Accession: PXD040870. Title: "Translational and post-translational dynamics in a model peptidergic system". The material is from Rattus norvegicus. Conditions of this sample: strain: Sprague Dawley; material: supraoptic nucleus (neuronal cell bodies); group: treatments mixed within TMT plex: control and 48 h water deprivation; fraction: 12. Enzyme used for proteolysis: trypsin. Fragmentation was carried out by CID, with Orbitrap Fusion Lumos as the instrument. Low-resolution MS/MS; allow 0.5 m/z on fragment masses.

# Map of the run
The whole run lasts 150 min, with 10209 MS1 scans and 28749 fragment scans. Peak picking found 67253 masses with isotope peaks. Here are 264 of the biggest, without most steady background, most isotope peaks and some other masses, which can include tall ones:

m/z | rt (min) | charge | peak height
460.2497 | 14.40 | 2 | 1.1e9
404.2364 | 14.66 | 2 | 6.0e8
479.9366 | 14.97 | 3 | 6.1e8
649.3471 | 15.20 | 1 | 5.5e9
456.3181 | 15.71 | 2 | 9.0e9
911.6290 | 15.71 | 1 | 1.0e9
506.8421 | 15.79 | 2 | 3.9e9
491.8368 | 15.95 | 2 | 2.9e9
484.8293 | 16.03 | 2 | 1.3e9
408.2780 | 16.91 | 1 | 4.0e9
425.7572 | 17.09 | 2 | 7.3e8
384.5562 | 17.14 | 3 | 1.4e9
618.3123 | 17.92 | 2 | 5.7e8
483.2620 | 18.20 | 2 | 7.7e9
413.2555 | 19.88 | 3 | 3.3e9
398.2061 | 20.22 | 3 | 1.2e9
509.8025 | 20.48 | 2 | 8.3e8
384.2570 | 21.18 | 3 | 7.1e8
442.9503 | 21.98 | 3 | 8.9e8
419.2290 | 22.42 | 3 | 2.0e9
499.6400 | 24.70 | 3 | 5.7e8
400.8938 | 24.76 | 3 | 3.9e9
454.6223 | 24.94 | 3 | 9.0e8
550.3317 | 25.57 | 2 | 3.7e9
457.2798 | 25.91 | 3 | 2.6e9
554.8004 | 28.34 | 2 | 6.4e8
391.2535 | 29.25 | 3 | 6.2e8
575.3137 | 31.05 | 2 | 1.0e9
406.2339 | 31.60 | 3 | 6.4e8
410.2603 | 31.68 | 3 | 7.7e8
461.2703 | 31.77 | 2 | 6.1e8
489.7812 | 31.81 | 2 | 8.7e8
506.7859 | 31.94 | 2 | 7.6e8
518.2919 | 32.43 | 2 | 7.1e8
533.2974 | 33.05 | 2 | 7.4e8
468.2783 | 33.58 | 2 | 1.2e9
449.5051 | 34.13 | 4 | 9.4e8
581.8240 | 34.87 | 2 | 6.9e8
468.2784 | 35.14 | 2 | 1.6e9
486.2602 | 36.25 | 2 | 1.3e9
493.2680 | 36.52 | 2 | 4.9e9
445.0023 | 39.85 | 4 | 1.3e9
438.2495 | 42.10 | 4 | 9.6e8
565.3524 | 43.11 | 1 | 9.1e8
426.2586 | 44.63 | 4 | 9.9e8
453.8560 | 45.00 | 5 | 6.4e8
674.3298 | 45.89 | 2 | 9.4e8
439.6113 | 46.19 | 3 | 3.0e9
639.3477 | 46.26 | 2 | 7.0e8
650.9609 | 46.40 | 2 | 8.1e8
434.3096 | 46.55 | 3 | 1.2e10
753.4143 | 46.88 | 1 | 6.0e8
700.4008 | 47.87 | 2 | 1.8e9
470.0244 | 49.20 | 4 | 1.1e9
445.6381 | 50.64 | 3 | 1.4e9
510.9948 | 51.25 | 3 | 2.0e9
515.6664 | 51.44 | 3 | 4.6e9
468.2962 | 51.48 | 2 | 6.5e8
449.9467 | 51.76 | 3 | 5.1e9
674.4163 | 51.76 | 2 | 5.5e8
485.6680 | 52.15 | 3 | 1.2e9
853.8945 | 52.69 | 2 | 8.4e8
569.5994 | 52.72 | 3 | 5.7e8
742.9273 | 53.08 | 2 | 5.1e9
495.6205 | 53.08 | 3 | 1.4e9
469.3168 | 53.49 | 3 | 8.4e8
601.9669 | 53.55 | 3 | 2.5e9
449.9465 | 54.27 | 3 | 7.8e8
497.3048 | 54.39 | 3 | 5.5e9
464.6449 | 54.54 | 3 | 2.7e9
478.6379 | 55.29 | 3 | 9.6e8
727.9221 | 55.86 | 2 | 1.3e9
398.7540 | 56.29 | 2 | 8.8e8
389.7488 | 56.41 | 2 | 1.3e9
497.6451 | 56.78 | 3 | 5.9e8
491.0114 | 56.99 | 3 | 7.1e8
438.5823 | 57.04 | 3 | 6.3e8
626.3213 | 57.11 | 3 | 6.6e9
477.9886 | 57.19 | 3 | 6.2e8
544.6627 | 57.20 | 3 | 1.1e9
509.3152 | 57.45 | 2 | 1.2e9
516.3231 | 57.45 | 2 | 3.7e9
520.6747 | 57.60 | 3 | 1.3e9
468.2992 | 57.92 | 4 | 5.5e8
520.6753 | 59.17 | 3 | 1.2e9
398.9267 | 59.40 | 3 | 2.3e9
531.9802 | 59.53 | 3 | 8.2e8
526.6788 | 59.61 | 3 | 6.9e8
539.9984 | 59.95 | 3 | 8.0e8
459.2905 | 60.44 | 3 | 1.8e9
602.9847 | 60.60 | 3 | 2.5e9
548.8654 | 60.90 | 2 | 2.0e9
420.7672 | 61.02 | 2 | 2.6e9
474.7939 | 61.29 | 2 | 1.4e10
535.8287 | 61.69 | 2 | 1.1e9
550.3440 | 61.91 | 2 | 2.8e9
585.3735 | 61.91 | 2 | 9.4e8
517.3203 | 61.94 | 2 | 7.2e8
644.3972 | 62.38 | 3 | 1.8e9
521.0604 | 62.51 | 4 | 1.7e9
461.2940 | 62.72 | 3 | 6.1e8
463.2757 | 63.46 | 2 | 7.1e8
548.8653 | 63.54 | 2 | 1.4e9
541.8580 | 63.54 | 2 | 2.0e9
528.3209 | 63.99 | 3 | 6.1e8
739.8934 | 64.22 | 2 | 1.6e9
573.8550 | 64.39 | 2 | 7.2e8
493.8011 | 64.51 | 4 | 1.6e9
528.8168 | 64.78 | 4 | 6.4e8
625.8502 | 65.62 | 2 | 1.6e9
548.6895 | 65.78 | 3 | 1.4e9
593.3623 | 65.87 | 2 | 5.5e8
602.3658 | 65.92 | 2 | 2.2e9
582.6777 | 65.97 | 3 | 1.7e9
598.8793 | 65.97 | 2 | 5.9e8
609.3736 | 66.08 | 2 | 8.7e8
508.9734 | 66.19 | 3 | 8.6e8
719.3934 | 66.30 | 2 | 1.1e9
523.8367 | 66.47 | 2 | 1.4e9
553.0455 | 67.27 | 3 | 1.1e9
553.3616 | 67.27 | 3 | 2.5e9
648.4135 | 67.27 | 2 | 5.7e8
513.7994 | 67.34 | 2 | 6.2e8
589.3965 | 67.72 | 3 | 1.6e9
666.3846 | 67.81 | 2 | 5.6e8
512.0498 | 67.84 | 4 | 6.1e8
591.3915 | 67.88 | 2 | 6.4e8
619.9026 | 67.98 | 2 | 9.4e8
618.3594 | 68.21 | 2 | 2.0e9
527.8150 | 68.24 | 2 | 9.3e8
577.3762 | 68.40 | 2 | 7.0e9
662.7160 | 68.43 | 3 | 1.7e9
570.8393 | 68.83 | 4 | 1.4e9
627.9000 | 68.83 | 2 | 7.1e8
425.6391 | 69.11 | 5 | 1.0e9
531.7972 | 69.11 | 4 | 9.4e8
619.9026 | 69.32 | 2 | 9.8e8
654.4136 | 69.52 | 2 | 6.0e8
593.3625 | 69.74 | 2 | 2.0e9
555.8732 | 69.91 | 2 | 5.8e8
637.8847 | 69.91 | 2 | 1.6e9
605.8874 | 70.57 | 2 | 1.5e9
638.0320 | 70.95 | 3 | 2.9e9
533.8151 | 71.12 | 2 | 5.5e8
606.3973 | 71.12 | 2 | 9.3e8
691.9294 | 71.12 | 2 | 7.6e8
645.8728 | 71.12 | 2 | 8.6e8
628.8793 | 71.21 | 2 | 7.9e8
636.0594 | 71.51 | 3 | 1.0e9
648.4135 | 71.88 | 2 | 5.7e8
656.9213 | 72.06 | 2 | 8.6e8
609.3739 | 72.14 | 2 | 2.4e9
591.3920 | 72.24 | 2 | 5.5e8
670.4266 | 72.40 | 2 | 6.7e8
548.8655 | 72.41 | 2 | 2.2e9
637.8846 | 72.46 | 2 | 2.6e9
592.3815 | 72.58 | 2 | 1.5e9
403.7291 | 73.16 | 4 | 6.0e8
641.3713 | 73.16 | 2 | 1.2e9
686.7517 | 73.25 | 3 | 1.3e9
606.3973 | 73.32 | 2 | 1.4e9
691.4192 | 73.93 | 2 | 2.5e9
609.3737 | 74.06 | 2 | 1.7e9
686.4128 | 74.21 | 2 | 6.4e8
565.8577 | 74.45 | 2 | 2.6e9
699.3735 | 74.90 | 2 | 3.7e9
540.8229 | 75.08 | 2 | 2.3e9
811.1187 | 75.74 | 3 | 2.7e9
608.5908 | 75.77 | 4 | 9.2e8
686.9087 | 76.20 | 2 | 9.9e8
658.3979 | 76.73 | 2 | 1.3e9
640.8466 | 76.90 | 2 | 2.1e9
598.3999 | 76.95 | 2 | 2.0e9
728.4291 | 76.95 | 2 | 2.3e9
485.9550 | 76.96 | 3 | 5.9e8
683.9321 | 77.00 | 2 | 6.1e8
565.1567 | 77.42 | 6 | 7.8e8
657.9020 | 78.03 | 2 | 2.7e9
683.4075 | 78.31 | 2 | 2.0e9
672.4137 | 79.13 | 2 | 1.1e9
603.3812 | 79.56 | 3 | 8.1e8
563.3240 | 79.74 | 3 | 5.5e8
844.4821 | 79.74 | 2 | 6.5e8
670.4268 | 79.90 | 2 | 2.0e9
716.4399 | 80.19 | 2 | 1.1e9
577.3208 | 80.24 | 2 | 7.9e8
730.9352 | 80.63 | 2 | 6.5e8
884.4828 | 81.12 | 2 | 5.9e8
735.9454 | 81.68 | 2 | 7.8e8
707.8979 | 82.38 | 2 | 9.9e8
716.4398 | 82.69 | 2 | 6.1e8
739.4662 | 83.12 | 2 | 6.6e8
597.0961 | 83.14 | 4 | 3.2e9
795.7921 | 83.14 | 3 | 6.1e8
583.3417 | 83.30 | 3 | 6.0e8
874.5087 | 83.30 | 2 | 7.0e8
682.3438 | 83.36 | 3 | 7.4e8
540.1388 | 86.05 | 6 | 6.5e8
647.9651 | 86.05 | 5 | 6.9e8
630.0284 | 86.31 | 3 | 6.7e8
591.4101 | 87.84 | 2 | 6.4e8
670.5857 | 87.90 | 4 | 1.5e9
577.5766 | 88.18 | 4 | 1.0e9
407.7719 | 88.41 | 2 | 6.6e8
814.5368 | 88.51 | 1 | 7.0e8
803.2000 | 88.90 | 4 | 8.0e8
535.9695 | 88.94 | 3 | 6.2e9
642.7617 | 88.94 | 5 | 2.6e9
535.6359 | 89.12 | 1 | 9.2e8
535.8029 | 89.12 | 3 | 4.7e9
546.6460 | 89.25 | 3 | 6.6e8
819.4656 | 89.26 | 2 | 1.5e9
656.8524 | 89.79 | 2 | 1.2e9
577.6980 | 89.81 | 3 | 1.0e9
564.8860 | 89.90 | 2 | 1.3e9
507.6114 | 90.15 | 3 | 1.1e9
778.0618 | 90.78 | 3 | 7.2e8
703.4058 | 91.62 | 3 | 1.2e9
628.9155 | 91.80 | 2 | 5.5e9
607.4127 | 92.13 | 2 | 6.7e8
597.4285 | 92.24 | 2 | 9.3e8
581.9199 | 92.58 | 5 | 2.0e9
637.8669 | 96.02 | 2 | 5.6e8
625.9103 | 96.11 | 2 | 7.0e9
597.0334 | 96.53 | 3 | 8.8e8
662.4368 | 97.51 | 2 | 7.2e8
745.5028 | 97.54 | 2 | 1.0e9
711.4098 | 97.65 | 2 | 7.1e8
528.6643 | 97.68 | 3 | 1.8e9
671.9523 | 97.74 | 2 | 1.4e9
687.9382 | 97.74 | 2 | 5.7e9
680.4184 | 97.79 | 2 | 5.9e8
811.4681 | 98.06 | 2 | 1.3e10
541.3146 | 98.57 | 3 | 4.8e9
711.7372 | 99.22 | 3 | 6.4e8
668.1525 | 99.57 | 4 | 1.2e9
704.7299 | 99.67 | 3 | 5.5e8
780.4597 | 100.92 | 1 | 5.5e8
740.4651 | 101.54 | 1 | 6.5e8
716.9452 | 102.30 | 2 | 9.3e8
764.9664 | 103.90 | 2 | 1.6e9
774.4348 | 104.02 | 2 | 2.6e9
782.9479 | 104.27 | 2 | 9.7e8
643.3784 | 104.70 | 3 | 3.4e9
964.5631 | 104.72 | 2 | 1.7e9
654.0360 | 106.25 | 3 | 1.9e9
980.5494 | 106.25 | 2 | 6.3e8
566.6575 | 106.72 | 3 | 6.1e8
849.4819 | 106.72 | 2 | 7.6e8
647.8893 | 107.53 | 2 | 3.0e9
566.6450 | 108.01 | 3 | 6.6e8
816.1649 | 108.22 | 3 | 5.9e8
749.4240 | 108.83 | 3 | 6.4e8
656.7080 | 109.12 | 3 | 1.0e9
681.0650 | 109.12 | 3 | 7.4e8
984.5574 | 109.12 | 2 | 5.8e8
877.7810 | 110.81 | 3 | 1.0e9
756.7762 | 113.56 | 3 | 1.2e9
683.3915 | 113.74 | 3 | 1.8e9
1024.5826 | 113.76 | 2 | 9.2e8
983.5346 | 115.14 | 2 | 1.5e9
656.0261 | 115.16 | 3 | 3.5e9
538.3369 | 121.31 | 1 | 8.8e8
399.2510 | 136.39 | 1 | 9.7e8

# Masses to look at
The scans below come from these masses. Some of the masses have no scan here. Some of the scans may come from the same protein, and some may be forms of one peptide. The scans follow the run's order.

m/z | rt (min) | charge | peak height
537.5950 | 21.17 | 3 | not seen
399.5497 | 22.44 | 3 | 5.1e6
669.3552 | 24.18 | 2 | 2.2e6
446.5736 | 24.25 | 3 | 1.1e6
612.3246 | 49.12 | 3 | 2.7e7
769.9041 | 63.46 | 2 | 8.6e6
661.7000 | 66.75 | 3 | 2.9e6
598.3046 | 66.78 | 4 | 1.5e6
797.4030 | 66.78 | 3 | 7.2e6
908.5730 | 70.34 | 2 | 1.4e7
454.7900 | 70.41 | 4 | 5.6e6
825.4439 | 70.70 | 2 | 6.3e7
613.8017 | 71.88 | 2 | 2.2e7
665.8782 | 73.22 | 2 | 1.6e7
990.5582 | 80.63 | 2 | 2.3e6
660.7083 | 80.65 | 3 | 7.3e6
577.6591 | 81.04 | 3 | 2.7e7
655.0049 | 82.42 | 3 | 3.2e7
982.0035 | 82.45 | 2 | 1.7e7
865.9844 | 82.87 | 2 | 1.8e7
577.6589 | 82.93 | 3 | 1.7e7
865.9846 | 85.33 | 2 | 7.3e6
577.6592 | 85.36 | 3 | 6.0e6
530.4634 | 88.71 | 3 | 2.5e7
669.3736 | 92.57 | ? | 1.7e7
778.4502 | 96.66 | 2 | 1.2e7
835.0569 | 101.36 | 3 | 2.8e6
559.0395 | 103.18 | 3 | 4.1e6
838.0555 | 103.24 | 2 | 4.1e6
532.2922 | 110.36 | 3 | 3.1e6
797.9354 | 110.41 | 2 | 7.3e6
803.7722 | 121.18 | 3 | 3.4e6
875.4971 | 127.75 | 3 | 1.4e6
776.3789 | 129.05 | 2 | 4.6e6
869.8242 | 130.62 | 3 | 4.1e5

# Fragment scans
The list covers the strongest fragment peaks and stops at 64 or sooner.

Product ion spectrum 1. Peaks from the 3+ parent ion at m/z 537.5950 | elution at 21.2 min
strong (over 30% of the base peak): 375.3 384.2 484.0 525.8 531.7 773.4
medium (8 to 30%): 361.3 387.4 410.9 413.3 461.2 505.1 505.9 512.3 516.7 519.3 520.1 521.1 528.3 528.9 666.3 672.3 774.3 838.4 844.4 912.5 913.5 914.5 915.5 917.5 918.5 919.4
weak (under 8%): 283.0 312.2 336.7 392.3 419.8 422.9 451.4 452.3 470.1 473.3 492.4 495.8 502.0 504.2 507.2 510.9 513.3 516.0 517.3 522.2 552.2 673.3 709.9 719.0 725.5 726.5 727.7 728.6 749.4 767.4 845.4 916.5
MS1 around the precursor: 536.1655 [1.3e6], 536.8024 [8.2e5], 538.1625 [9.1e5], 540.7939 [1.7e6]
Leading candidate: (tmtpro)-SC(cam)NTATC(cam)VTHR (confidence 0.99)
Identified fragments: {"p-H2O^3+": 531.7, "y6": 773.4, "b4^2+": 384.2, "y5": 672.3, "b5-H2O^2+": 410.9, "y3": 413.3, "y6^2+": 387.4, "y7": 844.4, "y4": 512.3, "b5": 838.4, "b3": 666.3, "y6 13C": 774.3, "b6-H2O^2+": 461.2, "y5 13C": 673.3, "b4": 767.4, "y7 13C": 845.4, "b1": 392.3, "b5^2+": 419.8, "y4 13C": 513.3, "y2": 312.2, "b2": 552.2, "y7^2+": 422.9, "b10^2+": 719.0, "b4-H2O": 749.4, "y5^2+": 336.7, "y8^2+": 473.3}

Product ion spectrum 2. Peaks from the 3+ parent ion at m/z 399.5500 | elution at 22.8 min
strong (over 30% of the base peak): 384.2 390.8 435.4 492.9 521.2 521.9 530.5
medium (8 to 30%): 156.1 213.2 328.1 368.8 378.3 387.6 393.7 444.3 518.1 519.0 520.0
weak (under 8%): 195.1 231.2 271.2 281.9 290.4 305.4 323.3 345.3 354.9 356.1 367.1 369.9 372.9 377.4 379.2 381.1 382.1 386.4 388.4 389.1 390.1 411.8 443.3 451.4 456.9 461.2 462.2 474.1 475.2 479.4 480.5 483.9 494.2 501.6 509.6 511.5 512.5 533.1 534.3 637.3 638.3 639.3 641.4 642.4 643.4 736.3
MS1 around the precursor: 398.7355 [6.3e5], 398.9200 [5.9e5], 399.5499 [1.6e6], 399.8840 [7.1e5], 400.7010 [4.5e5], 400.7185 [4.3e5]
Leading candidate: (tmtpro)-RPPVDDGH (confidence 0.99)
Identified fragments: {"b6^2+": 492.9, "b7^2+": 521.2, "a2": 530.5, "b5^2+": 435.4, "p-H2O^3+": 393.7, "y2": 213.2, "y1": 156.1, "y7^2+ or b4-H2O^2+": 368.8, "y3": 328.1, "b1": 461.2, "y7": 736.3, "y6": 639.3}

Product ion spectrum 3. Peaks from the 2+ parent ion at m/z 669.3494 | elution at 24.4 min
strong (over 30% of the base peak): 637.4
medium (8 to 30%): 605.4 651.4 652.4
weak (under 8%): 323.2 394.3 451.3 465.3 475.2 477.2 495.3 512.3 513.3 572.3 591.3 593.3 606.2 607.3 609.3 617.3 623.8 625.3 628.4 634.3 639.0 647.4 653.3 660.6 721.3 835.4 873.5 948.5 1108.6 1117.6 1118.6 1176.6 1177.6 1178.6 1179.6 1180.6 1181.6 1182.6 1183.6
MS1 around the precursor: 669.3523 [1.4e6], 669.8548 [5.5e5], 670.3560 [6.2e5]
Leading candidate: (tmtpro)-C(cam)QQGGINTR (confidence 0.90)
Identified fragments: {"b6": 948.5, "y6": 617.3}

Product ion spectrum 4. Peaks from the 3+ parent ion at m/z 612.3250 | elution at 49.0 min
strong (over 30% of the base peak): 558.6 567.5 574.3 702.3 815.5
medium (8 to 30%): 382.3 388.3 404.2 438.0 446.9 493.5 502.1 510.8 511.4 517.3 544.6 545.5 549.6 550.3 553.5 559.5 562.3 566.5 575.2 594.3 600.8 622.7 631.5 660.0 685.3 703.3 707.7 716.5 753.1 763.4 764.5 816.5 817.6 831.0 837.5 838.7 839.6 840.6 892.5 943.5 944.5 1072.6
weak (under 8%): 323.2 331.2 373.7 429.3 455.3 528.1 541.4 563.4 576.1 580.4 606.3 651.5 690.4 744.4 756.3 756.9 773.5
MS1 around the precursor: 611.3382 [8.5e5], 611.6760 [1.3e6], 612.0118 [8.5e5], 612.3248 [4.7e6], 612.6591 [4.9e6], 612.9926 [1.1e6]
Leading candidate: unknown

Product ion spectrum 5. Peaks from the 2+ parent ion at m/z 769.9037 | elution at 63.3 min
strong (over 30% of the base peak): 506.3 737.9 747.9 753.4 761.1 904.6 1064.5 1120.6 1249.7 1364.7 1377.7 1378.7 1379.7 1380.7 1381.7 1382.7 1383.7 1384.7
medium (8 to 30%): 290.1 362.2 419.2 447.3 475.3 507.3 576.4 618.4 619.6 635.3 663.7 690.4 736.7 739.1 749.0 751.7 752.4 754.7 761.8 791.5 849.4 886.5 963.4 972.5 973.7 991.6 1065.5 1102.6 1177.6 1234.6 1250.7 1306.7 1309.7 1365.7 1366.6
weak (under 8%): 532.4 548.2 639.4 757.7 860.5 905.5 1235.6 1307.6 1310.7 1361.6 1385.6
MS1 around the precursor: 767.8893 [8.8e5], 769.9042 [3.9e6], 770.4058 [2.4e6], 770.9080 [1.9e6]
Leading candidate: (tmtpro)-GITNTLSEEDR (confidence 0.99)
Identified fragments: {"b10": 1364.7, "p-H2O^2+": 761.1, "y9": 1064.5, "b9": 1249.7, "b6": 904.6, "b8": 1120.6, "b5": 791.5, "b2": 475.3, "y3": 419.2, "y2": 290.1, "b10 13C": 1365.7, "b4": 690.4, "b1": 362.2, "y5": 635.3, "b7": 991.6, "b3": 576.4, "y8": 963.4, "a2": 447.3, "y7": 849.4, "y10": 1177.6, "y9 13C": 1065.5, "b6-H2O": 886.5, "b8-H2O": 1102.6, "b9 13C": 1250.7, "y4": 548.2, "b6 13C": 905.5}

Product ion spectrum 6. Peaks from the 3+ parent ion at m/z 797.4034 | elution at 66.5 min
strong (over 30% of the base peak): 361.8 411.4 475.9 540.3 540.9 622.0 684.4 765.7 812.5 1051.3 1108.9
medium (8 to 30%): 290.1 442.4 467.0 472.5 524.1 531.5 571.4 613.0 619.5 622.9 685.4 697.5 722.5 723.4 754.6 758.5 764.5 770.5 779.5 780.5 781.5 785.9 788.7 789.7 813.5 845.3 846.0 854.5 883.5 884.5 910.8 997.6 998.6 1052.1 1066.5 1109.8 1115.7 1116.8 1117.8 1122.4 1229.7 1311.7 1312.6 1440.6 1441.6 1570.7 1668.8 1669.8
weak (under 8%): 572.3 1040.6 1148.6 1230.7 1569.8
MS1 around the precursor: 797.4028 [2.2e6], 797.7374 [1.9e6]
Leading candidate: (tmtpro)-HELQANC(triox)YEEVK(tmtpro)DR (confidence 0.90)
Identified fragments: {"y6^2+": 540.3, "y7^2+": 622.0, "y5^2+": 475.9, "y3^2+": 361.8, "y4^2+": 411.4, "b13^2+": 1108.9, "b4": 812.5, "b3": 684.4, "b12^2+": 1051.3, "y8^2+": 697.5, "y3": 722.5, "b2": 571.4, "b6": 997.6, "b4 13C": 813.5, "b1 or b5^2+": 442.4, "y12^2+": 910.8, "b8": 1311.7, "b8 13C": 1312.6, "b5": 883.5, "b9": 1440.6, "b3 13C": 685.4, "b6 13C": 998.6, "b9 13C": 1441.6, "y2": 290.1, "y7-H2O^2+": 613.0, "b11": 1668.8, "y3 13C": 723.4, "y9^2+": 754.6, "b10 13C": 1570.7, "b7": 1148.6, "b2 13C": 572.3, "b10": 1569.8}

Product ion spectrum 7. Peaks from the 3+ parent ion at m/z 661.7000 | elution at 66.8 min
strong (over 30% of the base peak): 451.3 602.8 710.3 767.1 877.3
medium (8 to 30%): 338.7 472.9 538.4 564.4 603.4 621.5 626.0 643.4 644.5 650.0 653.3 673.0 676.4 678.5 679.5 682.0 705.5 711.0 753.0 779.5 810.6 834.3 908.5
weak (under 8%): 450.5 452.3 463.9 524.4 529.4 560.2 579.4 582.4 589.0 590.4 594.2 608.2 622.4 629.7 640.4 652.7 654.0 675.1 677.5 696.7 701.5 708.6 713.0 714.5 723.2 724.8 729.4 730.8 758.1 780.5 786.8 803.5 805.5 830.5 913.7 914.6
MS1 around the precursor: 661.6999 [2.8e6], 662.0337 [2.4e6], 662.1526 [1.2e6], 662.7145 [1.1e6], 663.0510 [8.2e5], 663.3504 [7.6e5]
Leading candidate: (tmtpro)-SHSITNMETGGLK(tmtpro) (confidence 0.99)
Identified fragments: {"y1": 451.3, "b12^2+": 767.1, "b8^2+": 602.8, "b11^2+": 710.3, "y4": 678.5, "y5": 779.5, "b9-H2O^2+": 644.5, "b7^2+": 538.4, "y3": 621.5, "b10^2+": 682.0, "b6^2+": 472.9, "b10-H2O^2+": 673.0, "b9^2+": 653.3, "y2": 564.4, "y6": 908.5, "y4 13C": 679.5, "y5 13C": 780.5, "y1 13C": 452.3, "b4": 729.4, "y3 13C": 622.4, "b5": 830.5}

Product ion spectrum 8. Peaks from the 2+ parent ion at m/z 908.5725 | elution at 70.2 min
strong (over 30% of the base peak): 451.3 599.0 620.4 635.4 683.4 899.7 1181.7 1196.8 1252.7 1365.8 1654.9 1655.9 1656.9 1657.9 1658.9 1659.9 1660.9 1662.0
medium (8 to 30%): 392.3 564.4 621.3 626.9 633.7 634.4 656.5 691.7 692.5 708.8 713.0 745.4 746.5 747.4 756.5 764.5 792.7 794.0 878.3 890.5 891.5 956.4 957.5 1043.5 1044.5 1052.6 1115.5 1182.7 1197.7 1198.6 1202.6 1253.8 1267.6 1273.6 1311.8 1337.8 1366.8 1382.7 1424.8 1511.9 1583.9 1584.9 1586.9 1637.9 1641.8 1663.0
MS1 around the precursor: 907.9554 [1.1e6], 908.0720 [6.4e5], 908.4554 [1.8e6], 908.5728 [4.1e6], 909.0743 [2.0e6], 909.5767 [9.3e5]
Leading candidate: (tmtpro)-SLDK(tmtpro)EAIK(tmtpro) (confidence 0.99)
Identified fragments: {"y5": 1196.8, "b7": 1365.8, "b3": 620.4, "y1": 451.3, "y5^2+": 599.0, "p-H2O^2+": 899.7, "b5": 1181.7, "b6": 1252.7, "y3": 635.4, "b7^2+": 683.4, "y2": 564.4, "b7 13C": 1366.8, "y5 13C": 1197.7, "b4": 1052.6, "b6^2+": 626.9, "y4": 764.5, "y6": 1311.8, "y4-H2O": 746.5, "b3 13C": 621.3, "y7^2+": 713.0, "b5 13C": 1182.7, "y6^2+": 656.5, "y7": 1424.8, "a7": 1337.8, "b6 13C": 1253.8, "b1": 392.3}

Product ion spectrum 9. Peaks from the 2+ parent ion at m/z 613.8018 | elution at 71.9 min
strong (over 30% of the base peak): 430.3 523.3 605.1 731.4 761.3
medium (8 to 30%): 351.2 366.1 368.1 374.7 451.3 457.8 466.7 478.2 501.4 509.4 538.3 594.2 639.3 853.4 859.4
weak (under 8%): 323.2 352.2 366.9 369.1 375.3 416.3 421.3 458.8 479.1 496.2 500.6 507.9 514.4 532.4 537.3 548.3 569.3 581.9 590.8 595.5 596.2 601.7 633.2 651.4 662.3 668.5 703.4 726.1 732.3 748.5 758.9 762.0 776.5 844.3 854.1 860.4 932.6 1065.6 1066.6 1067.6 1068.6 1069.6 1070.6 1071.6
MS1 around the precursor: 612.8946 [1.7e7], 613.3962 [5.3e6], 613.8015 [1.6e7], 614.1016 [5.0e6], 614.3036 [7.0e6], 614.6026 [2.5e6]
Leading candidate: (tmtpro)-TMGHQWY (confidence 0.95)
Identified fragments: {"b5^2+": 430.3, "b6^2+": 523.3, "p-H2O^2+": 605.1, "b4": 731.4, "b5": 859.4, "a2": 509.4, "y3-H2O": 478.2, "b3": 594.2, "y2": 368.1, "b4 13C": 732.3, "b2": 537.3, "b5 13C": 860.4, "y3": 496.2, "y4": 633.2}

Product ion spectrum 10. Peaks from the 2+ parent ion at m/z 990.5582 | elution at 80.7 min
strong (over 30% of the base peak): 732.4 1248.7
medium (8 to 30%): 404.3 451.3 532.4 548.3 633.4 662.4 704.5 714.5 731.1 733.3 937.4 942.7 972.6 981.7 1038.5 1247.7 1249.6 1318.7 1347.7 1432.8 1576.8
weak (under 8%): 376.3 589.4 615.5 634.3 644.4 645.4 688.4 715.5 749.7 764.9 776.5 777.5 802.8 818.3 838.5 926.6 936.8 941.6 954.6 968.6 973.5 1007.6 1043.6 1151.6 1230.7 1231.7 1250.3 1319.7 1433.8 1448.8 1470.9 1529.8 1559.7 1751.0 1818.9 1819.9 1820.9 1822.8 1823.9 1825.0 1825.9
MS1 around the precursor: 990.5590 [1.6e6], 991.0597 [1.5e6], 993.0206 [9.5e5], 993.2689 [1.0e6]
Leading candidate: (tmtpro)-VQTVPLTC(cam)N(deam)NPK(tmtpro) (confidence 0.99)
Identified fragments: {"y8": 1248.7, "b4": 732.4, "y3": 662.4, "y2": 548.3, "b4-H2O": 714.5, "b9": 1318.7, "b10": 1432.8, "b3": 633.4, "p-H2O^2+": 981.7, "y8 13C": 1249.6, "b4 13C": 733.3, "b1": 404.3, "y6": 1038.5, "y1": 451.3, "b2": 532.4, "b6": 942.7, "y11": 1576.8, "a4": 704.5, "y5": 937.4, "y9": 1347.7, "b3-H2O": 615.5, "y10": 1448.8, "y11-NH3": 1559.7, "b9 13C": 1319.7, "y8-H2O": 1230.7, "b10 13C": 1433.8, "y3-H2O": 644.4, "a1": 376.3, "b3 13C": 634.3, "b7": 1043.6, "y4": 777.5, "b11": 1529.8, "y7": 1151.6}

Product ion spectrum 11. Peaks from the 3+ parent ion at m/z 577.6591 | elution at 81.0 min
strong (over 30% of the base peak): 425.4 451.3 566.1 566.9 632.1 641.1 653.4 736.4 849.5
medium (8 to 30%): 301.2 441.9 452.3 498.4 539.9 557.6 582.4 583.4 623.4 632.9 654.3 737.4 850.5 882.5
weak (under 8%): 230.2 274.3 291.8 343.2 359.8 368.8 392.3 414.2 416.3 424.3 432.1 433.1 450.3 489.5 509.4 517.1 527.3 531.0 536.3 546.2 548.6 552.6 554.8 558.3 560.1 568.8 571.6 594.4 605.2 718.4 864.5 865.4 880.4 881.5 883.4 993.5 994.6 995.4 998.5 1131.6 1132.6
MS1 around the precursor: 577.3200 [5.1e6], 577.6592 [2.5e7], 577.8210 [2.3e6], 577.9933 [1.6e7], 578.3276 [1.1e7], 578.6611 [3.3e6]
Leading candidate: (tmtpro)-SSGSLLNN(deam)AMK(tmtpro) (confidence 0.70); (tmtpro)-SSGSLLN(deam)NAMK(tmtpro) (confidence 0.25)
The site of the modification is ambiguous.
Identified fragments for the first candidate: {"y1": 451.3, "b10^2+": 641.1, "b6": 849.5, "b5": 736.4, "b10-H2O^2+": 632.1, "b6^2+": 425.4, "y3": 653.4, "y5^2+": 441.9, "b8^2+": 539.9, "y2": 582.4, "b4": 623.4, "y6^2+": 498.4, "b6 13C": 850.5, "y1 13C": 452.3, "b5 13C": 737.4, "y5": 882.5, "y3 13C": 654.3, "y2 13C": 583.4, "b5^2+": 368.8, "y5-NH3": 865.4, "b5-H2O": 718.4, "b1": 392.3, "y5 13C": 883.4, "y2^2+": 291.8, "b3": 536.3, "b9-H2O": 1131.6, "y7^2+": 554.8}

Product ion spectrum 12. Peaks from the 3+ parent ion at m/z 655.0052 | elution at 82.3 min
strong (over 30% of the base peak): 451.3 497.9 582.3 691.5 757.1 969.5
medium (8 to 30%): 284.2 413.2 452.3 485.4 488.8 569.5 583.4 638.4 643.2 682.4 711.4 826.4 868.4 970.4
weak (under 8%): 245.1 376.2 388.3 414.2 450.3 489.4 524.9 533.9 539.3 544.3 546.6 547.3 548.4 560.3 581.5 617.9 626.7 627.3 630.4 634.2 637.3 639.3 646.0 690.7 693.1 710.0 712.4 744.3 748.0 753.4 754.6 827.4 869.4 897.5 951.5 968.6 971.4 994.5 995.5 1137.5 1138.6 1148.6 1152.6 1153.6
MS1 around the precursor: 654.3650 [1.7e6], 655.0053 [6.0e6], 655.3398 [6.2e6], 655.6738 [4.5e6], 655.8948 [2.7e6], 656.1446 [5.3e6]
Leading candidate: (tmtpro)-AYVDDTPADEMK(tmtpro) (confidence 0.99)
Identified fragments: {"b10^2+": 691.5, "y1": 451.3, "b6": 969.5, "y6^2+": 497.9, "y2": 582.3, "b11^2+": 757.1, "b6 13C": 970.4, "b10-H2O^2+": 682.4, "y3": 711.4, "y6-H2O^2+": 488.8, "b8^2+": 569.5, "y4": 826.4, "y1 13C": 452.3, "y2 13C": 583.4, "b3": 638.4, "b6^2+": 485.4, "b5": 868.4, "y6": 994.5, "b4": 753.4, "b8": 1137.5, "b2": 539.3, "y3 13C": 712.4, "y6 13C": 995.5, "b3 13C": 639.3, "b6-H2O": 951.5, "y7^2+": 548.4, "y4 13C": 827.4, "b4 13C": 754.6, "b7^2+": 533.9, "y5": 897.5, "b5 13C": 869.4, "b1": 376.2, "b8 13C": 1138.6}

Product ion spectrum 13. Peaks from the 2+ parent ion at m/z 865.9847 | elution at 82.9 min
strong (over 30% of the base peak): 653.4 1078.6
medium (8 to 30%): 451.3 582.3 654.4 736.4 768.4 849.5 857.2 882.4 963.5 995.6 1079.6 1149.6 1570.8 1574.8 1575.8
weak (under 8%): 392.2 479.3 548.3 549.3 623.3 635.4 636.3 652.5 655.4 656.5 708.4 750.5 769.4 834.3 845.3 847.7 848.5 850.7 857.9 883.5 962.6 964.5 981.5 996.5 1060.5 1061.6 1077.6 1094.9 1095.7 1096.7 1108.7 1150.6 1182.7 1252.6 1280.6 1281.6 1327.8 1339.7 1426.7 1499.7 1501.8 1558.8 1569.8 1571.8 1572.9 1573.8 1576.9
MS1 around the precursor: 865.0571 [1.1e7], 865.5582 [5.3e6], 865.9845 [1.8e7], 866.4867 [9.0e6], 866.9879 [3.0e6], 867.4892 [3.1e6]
Leading candidate: (tmtpro)-SSGSLLNN(deam)AMK(tmtpro) (confidence 0.99)
Identified fragments: {"y3": 653.4, "b8": 1078.6, "p-H2O^2+": 857.2, "y4": 768.4, "b6": 849.5, "b8 13C": 1079.6, "b7": 963.5, "b5": 736.4, "y1 or a2": 451.3, "y2": 582.3, "y5": 882.4, "y3 13C": 654.4, "b9": 1149.6, "y6": 995.6, "b10": 1280.6, "b7 13C": 964.5, "b8-NH3": 1061.6, "y3-H2O": 635.4, "y4 13C": 769.4, "y10": 1339.7, "b4": 623.3, "b6 13C": 850.7, "b1": 392.2, "y6 13C": 996.5, "b8-H2O": 1060.5, "b10 13C": 1281.6, "b2": 479.3, "b9 13C": 1150.6, "y4-H2O": 750.5, "y7": 1108.7, "a5": 708.4, "y5 13C": 883.5}

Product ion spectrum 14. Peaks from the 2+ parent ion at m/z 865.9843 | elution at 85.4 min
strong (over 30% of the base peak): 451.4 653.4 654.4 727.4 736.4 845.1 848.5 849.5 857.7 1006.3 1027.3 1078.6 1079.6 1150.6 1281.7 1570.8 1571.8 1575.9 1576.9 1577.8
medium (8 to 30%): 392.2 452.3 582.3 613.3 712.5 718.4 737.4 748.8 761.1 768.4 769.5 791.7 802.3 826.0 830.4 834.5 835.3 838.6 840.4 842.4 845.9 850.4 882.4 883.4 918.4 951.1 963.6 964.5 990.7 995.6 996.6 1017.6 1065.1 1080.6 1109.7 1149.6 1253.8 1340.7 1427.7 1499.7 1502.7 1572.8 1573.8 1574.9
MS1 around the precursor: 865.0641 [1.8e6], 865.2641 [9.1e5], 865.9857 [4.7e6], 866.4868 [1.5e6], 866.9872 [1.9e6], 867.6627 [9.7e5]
The same precursor as scan 13, but 3 min later. The peaks in common include scan 13's b7, b8, b9, y2, y3, y4, y5 and y6.
Leading candidate: (tmtpro)-SSGSLLNN(deam)AMK(tmtpro) (confidence 0.98)
Identified fragments: {"y3": 653.4, "y1 or a2": 451.4, "b8": 1078.6, "y3 13C": 654.4, "b5": 736.4, "y4": 768.4, "y2": 582.3, "y5": 882.4, "b7": 963.6, "b5 13C": 737.4, "b9": 1149.6, "b5-H2O": 718.4, "y6": 995.6, "b1": 392.2, "y4 13C": 769.5}

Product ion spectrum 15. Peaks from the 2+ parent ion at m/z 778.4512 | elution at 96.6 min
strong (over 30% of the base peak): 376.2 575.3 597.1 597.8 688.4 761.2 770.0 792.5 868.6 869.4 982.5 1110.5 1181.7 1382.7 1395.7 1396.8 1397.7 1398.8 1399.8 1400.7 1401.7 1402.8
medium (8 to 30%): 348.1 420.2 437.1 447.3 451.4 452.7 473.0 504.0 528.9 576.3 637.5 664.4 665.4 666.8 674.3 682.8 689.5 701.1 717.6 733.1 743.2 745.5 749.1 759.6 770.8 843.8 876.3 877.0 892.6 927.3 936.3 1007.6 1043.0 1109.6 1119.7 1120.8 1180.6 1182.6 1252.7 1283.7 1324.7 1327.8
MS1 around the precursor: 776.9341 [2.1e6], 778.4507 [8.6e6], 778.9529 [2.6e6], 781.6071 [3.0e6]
Leading candidate: (tmtpro)-AAQLGFGGIYVR (confidence 0.90)
Identified fragments: {"b1": 376.2, "b3": 575.3, "b4": 688.4, "y8": 868.6, "b3 13C": 576.3, "a1": 348.1, "b6": 892.6, "b2": 447.3, "y11": 1180.6, "y3-NH3": 420.2, "b5": 745.5, "y6": 664.4, "b9": 1119.7, "y10": 1109.6, "y3": 437.1}

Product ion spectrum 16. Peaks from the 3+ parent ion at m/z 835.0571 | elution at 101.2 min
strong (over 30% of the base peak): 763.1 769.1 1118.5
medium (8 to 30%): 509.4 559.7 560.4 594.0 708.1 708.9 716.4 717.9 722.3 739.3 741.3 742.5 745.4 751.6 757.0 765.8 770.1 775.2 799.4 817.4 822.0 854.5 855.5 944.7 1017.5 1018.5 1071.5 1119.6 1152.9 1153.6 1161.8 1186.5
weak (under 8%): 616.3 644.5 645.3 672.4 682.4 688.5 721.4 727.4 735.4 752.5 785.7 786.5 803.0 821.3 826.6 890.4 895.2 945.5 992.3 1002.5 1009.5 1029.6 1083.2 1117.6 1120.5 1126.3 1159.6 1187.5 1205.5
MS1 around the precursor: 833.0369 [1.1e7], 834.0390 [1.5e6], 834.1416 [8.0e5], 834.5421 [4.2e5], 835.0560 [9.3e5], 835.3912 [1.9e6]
Leading candidate: (tmtpro)-SEGYLYTPQASSAEVEM(ox)SAY (confidence 0.90)
Identified fragments: {"b7": 1118.5, "b7 13C": 1119.6, "b10^2+": 708.1, "b11^2+": 751.6, "b6": 1017.5, "b5": 854.5, "b15^2+": 944.7, "b6 13C": 1018.5, "b4": 741.3, "b19^2+": 1161.8, "b5 13C": 855.5, "y9": 1002.5, "y5": 616.3}

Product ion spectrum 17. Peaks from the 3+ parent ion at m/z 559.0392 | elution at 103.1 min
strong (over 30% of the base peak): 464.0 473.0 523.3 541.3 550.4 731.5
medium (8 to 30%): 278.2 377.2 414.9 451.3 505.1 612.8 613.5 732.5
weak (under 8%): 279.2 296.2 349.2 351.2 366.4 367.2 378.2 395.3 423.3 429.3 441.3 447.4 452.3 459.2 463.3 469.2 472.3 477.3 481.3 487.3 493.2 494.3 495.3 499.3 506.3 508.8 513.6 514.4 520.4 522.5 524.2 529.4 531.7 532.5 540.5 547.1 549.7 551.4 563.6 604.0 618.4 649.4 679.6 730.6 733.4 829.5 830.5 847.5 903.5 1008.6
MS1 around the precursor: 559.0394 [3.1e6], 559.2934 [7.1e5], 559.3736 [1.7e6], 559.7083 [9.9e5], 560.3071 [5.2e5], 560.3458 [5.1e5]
Leading candidate: (tmtpro)-SLLLPPTVVK(tmtpro) (confidence 0.99)
Identified fragments: {"b4": 731.5, "y6^2+": 473.0, "y2": 550.4, "b7-H2O^2+": 505.1, "y1": 451.3, "b9^2+": 612.8, "b5^2+": 414.9, "y2 13C": 551.4, "b2-H2O": 487.3, "b3": 618.4, "y1 13C": 452.3, "b7-H2O": 1008.6, "y5": 847.5, "y7^2+": 529.4, "b8^2+": 563.6, "y5-NH3": 830.5, "b9-H2O^2+": 604.0}

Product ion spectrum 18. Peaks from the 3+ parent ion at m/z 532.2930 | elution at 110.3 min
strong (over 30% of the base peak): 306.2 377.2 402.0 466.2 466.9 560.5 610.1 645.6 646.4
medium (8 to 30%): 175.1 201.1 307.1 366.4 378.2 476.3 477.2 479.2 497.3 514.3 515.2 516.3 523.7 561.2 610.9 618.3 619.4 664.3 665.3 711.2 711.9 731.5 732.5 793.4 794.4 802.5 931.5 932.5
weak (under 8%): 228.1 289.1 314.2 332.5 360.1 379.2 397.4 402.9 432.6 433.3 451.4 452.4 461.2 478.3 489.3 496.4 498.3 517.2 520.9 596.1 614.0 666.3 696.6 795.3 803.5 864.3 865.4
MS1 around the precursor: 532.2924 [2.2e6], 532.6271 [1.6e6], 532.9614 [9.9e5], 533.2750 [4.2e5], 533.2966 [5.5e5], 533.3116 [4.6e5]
Leading candidate: (tmtpro)-EALLAEMGVAMR (confidence 0.99)
Identified fragments: {"b10^2+": 645.6, "b6^2+": 466.2, "b9^2+": 610.1, "b8^2+": 560.5, "b5^2+": 402.0, "y2": 306.2, "y3": 377.2, "y5-H2O": 515.2, "b4": 731.5, "y6": 664.3, "y4": 476.3, "b4^2+": 366.4, "b3": 618.3, "b11^2+": 711.2, "b6": 931.5, "y7": 793.4, "y1": 175.1, "y3 13C": 378.2, "b3 13C": 619.4, "y4 13C": 477.2, "b5": 802.5, "y8": 864.3, "y3-NH3": 360.1, "y9^2+": 489.3, "y7^2+": 397.4, "y8 13C": 865.4, "y2-NH3": 289.1, "b5 13C": 803.5}

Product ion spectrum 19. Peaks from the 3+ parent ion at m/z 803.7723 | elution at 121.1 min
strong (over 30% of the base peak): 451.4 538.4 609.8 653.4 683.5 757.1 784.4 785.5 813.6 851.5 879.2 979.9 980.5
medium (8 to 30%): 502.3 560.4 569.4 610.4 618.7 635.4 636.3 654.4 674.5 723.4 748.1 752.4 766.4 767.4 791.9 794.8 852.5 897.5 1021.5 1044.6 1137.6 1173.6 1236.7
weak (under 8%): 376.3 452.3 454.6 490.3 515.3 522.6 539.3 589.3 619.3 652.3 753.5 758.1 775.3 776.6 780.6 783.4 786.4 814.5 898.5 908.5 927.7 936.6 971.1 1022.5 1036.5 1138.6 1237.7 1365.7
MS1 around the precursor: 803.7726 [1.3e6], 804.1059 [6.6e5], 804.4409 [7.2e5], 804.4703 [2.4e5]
Leading candidate: (tmtpro)-AVNYVGAGTVEFIMDSK(tmtpro) (confidence 0.99)
Identified fragments: {"b13^2+": 813.6, "b16^2+": 979.9, "b12^2+": 757.1, "y1": 451.4, "y4": 784.4, "y3": 653.4, "b10-H2O^2+": 609.8, "b11^2+": 683.5, "b14^2+": 879.2, "y2": 538.4, "b5": 851.5, "y4 13C": 785.5, "b11-H2O^2+": 674.5, "b12-H2O^2+": 748.1, "y4-H2O": 766.4, "b9-H2O^2+": 560.4, "b10^2+": 618.7, "y5": 897.5, "y3-H2O": 635.4, "b9^2+": 569.4, "b10": 1236.7, "b5 13C": 852.5, "y7": 1173.6, "y6": 1044.6, "y3 13C": 654.4, "b4": 752.4, "b9": 1137.6, "y4-H2O 13C": 767.4, "b16-H2O^2+": 971.1, "y1 13C": 452.3, "b15^2+": 936.6, "b11": 1365.7, "b10 13C": 1237.7, "b6": 908.5, "b8": 1036.5, "y5 13C": 898.5, "y2 13C": 539.3, "b4 13C": 753.5, "b1": 376.3, "b3": 589.3, "b9 13C": 1138.6}

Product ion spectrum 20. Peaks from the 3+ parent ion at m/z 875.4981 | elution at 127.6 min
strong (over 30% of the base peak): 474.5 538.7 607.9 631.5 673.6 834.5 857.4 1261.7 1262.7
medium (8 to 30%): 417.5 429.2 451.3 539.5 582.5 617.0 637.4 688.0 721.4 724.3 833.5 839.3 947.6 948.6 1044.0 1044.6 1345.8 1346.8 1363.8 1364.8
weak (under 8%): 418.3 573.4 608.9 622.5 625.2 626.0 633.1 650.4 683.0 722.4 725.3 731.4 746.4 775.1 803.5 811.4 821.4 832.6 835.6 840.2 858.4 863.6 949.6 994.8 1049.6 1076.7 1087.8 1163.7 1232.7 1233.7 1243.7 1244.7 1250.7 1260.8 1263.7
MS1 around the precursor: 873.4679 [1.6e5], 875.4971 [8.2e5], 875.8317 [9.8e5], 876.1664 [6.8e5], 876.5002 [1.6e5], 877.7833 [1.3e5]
Leading candidate: (tmtpro)-ITMALLESSLPDTDPVVSK(tmtpro) (confidence 0.99)
Identified fragments: {"y9": 1261.7, "b10-H2O^2+": 673.6, "y9^2+": 631.5, "y9 13C": 1262.7, "b5": 834.5, "y5": 833.5, "b10-H2O": 1345.8, "b13^2+ or y13^2+": 839.3, "b9-H2O^2+": 617.0, "b10": 1363.8, "b8^2+": 582.5, "b10-H2O 13C": 1346.8, "y6": 948.6, "b4": 721.4, "y3": 637.4, "y10^2+": 688.0, "b10 13C": 1364.8, "b6": 947.6, "b17^2+": 1044.0, "y1": 451.3, "b5 13C": 835.6, "b9-H2O": 1232.7, "b18^2+": 1087.8, "b7": 1076.7, "y9-H2O": 1243.7, "y12^2+": 775.1, "b9^2+": 626.0, "y6 13C": 949.6, "b9-H2O 13C": 1233.7, "y7": 1049.6, "b3": 650.4, "b9": 1250.7, "b8": 1163.7, "b4 13C": 722.4}

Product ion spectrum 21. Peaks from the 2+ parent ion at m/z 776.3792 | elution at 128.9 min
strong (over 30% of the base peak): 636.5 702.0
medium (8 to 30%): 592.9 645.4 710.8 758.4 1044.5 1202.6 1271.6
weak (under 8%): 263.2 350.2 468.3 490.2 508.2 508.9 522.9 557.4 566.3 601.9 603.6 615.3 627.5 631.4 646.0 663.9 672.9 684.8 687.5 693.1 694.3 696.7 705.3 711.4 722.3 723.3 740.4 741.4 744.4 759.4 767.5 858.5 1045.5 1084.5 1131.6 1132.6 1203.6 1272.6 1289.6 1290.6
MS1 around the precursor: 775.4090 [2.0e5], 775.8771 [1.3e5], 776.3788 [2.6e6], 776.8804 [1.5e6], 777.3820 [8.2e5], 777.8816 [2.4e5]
Leading candidate: (tmtpro)-YFENWSASMI (confidence 0.90)
Identified fragments: {"b5": 1044.5, "b8-H2O": 1271.6, "b7": 1202.6, "b8": 1289.6, "p-H2O^2+": 767.5, "b4": 858.5, "y5": 508.2, "b6": 1131.6, "b5 13C": 1045.5, "b7 13C": 1203.6, "y3": 350.2, "b3": 744.4, "b8 13C": 1290.6, "y2": 263.2, "b1": 468.3, "y5-H2O": 490.2, "b2": 615.3, "b6 13C": 1132.6}

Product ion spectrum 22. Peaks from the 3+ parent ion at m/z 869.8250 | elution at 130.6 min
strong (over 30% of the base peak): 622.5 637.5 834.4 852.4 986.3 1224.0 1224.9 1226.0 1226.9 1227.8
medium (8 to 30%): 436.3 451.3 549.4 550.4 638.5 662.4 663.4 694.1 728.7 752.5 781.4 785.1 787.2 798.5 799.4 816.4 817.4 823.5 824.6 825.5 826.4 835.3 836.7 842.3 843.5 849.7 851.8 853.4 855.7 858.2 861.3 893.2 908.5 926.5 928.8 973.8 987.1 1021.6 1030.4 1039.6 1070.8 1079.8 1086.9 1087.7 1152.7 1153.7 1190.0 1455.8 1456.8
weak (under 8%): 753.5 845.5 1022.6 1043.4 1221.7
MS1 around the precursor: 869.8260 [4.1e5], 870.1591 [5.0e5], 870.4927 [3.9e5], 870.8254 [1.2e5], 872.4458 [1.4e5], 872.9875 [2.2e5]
Leading candidate: (tmtpro)-MLIYTILPDGEVIADSVK(tmtpro), carrying a sodium ion in place of a proton (+21.982 Da) at an undetermined site (confidence 0.90)
Identified fragments: {"b15^2+": 986.3, "y9^2+": 622.5, "y3": 637.5, "y11^2+": 728.7, "b3": 662.4, "y1": 451.3, "b7": 1152.7, "y16^2+": 1030.4, "y11": 1455.8, "y15^2+": 973.8, "y11 13C": 1456.8, "b12^2+": 836.7, "b11^2+": 787.2, "y17^2+": 1086.9, "b2": 549.4, "b14^2+": 928.8, "y5": 823.5, "b13^2+": 893.2, "y3 13C": 638.5, "b4": 825.5, "y4": 752.5, "b1": 436.3, "b3 13C": 663.4, "b5": 926.5, "y12^2+": 785.1, "b7 13C": 1153.7, "b5-H2O": 908.5, "b6": 1039.6, "y2": 550.4, "b4 13C": 826.4, "y5 13C": 824.6, "a8": 1221.7, "y4 13C": 753.5}

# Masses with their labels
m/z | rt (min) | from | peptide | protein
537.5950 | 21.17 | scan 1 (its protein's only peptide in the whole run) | (tmtpro)-SC(cam)NTATC(cam)VTHR | Calcb (or a close relative) (rests on one peptide)
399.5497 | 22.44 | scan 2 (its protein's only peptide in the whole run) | (tmtpro)-RPPVDDGH | Smim13 (rests on one peptide)
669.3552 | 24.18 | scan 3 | (tmtpro)-C(cam)QQGGINTR | Cul7
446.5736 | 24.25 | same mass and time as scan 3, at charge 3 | (tmtpro)-C(cam)QQGGINTR | Cul7
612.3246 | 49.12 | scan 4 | not assigned | -
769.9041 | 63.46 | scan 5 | (tmtpro)-GITNTLSEEDR | Eprs1
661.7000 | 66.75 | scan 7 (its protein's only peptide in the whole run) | (tmtpro)-SHSITNMETGGLK(tmtpro) | Erbin (rests on one peptide)
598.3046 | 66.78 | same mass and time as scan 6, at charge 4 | (tmtpro)-HELQANC(triox)YEEVK(tmtpro)DR | Cfl1
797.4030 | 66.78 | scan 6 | (tmtpro)-HELQANC(triox)YEEVK(tmtpro)DR | Cfl1
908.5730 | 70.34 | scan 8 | (tmtpro)-SLDK(tmtpro)EAIK(tmtpro) | A1i3 (or a close relative)
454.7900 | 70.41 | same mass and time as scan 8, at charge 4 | (tmtpro)-SLDK(tmtpro)EAIK(tmtpro) | A1i3 (or a close relative)
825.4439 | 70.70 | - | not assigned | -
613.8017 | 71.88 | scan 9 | (tmtpro)-TMGHQWY | Mt-co2
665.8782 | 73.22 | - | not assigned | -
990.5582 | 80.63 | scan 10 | (tmtpro)-VQTVPLTC(cam)N(deam)NPK(tmtpro) | A1i3 (or a close relative)
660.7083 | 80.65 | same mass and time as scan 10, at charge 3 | (tmtpro)-VQTVPLTC(cam)N(deam)NPK(tmtpro) | A1i3 (or a close relative)
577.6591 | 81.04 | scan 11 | (tmtpro)-SSGSLLNN(deam)AMK(tmtpro) (site uncertain) | A1i3 (or a close relative)
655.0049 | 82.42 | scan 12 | (tmtpro)-AYVDDTPADEMK(tmtpro) | Eprs1
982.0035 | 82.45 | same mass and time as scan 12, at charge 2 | (tmtpro)-AYVDDTPADEMK(tmtpro) | Eprs1
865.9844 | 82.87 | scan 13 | (tmtpro)-SSGSLLNN(deam)AMK(tmtpro) | A1i3 (or a close relative)
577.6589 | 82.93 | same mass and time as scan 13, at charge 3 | (tmtpro)-SSGSLLNN(deam)AMK(tmtpro) | A1i3 (or a close relative)
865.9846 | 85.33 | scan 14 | (tmtpro)-SSGSLLNN(deam)AMK(tmtpro) | A1i3 (or a close relative)
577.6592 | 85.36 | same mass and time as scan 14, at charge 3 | (tmtpro)-SSGSLLNN(deam)AMK(tmtpro) | A1i3 (or a close relative)
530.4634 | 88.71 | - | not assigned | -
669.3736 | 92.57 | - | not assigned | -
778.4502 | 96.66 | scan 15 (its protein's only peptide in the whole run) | (tmtpro)-AAQLGFGGIYVR | Acad8 (rests on one peptide)
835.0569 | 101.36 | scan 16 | (tmtpro)-SEGYLYTPQASSAEVEM(ox)SAY | A1i3 (or a close relative)
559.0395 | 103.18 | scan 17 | (tmtpro)-SLLLPPTVVK(tmtpro) | A1i3 (or a close relative)
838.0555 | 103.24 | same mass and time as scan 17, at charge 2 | (tmtpro)-SLLLPPTVVK(tmtpro) | A1i3 (or a close relative)
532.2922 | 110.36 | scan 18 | (tmtpro)-EALLAEMGVAMR | Kif1a
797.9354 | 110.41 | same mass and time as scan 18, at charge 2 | (tmtpro)-EALLAEMGVAMR | Kif1a
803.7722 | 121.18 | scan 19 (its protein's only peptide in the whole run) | (tmtpro)-AVNYVGAGTVEFIMDSK(tmtpro) | Mccc1 (rests on one peptide)
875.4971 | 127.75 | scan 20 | (tmtpro)-ITMALLESSLPDTDPVVSK(tmtpro) | A1i3 (or a close relative)
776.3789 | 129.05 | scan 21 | (tmtpro)-YFENWSASMI | Mt-co2
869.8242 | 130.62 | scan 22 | (tmtpro)-MLIYTILPDGEVIADSVK(tmtpro) with a sodium ion in place of a proton (+21.982 Da); the site is not settled | A1i3 (or a close relative)

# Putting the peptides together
- Scans 5 and 12: 2 peptides of Bifunctional glutamate/proline--tRNA ligase (Eprs1, A0A8I6GJ92). These scans cover residues 289-300 and 1317-1327 of its 1519 residues.
- Scans 8, 10, 11, 13, 14, 16, 17, 20 and 22: 7 peptides of Alpha-1-inhibitor 3 (A1i3, P14046). These scans cover residues 540-557, 935-944, 1085-1095, 1108-1126, 1172-1179, 1195-1214 and 1348-1359 of its 1477 residues. Each could also come from a close relative.
- Scans 9 and 21: 2 peptides of Cytochrome c oxidase subunit 2 (Mt-co2, P00406). These scans cover residues 99-105 and 218-227 of its 227 residues.